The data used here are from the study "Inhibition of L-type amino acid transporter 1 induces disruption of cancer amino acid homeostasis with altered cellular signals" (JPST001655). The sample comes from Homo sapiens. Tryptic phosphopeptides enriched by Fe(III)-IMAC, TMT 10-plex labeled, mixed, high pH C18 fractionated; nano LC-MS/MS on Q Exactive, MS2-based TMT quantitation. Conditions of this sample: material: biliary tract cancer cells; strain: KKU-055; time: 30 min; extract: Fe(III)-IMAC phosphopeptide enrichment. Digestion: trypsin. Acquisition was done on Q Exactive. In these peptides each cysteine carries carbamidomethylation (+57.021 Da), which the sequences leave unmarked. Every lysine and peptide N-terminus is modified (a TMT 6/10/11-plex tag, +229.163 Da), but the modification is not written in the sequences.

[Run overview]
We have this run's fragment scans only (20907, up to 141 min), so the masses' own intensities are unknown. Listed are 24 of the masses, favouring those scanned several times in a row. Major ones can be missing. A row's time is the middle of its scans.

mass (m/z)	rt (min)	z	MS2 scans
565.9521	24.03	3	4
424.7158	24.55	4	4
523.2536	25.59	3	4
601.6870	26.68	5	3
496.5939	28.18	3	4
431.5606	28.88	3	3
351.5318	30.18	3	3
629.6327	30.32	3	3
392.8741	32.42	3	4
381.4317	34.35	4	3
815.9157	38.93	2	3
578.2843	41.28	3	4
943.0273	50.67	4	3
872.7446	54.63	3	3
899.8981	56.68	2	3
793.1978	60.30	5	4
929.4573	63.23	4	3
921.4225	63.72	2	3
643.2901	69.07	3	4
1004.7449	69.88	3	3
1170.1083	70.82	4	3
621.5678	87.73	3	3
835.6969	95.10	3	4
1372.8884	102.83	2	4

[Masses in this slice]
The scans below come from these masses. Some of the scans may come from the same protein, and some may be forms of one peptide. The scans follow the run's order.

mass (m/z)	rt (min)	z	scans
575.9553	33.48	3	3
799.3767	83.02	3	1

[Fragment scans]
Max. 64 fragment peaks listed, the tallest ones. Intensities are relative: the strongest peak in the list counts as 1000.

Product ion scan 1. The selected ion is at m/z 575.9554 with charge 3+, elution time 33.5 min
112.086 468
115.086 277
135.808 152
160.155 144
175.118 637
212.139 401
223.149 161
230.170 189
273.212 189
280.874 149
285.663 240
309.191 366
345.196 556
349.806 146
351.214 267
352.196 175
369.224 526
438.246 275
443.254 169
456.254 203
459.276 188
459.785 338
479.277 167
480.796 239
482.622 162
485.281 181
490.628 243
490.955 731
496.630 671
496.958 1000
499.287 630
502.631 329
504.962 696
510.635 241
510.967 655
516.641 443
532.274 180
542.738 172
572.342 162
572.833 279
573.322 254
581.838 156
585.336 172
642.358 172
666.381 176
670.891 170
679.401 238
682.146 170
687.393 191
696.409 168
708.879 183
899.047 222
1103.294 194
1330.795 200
Peak labels: no ion series assigned
Match: unknown

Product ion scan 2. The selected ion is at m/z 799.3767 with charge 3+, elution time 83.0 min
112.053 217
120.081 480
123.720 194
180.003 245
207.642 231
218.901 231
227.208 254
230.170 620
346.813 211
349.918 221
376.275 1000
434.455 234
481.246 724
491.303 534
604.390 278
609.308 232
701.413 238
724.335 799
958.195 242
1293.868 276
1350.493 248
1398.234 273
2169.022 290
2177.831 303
Peak labels: 230.170 cleaved tag; 376.275 y1+; 491.303 y2+; 604.390 y3+; 609.308 b3+; 724.335 b4+
Match: DTYDTS(+79.97)IDSLEENLDK
Probability: 0.45
Other contenders: DTYDT(+79.97)SIDSLEENLDK - 0.25; DTYDTSIDS(+79.97)LEENLDK - 0.20
Same sequence; the site is what is uncertain.

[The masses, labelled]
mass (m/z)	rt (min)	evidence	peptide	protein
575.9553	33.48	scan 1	unknown	-
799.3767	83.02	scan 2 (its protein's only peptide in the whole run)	DTYDTS(+79.97)IDSLEENLDK (site uncertain)	LCOR (rests on one peptide)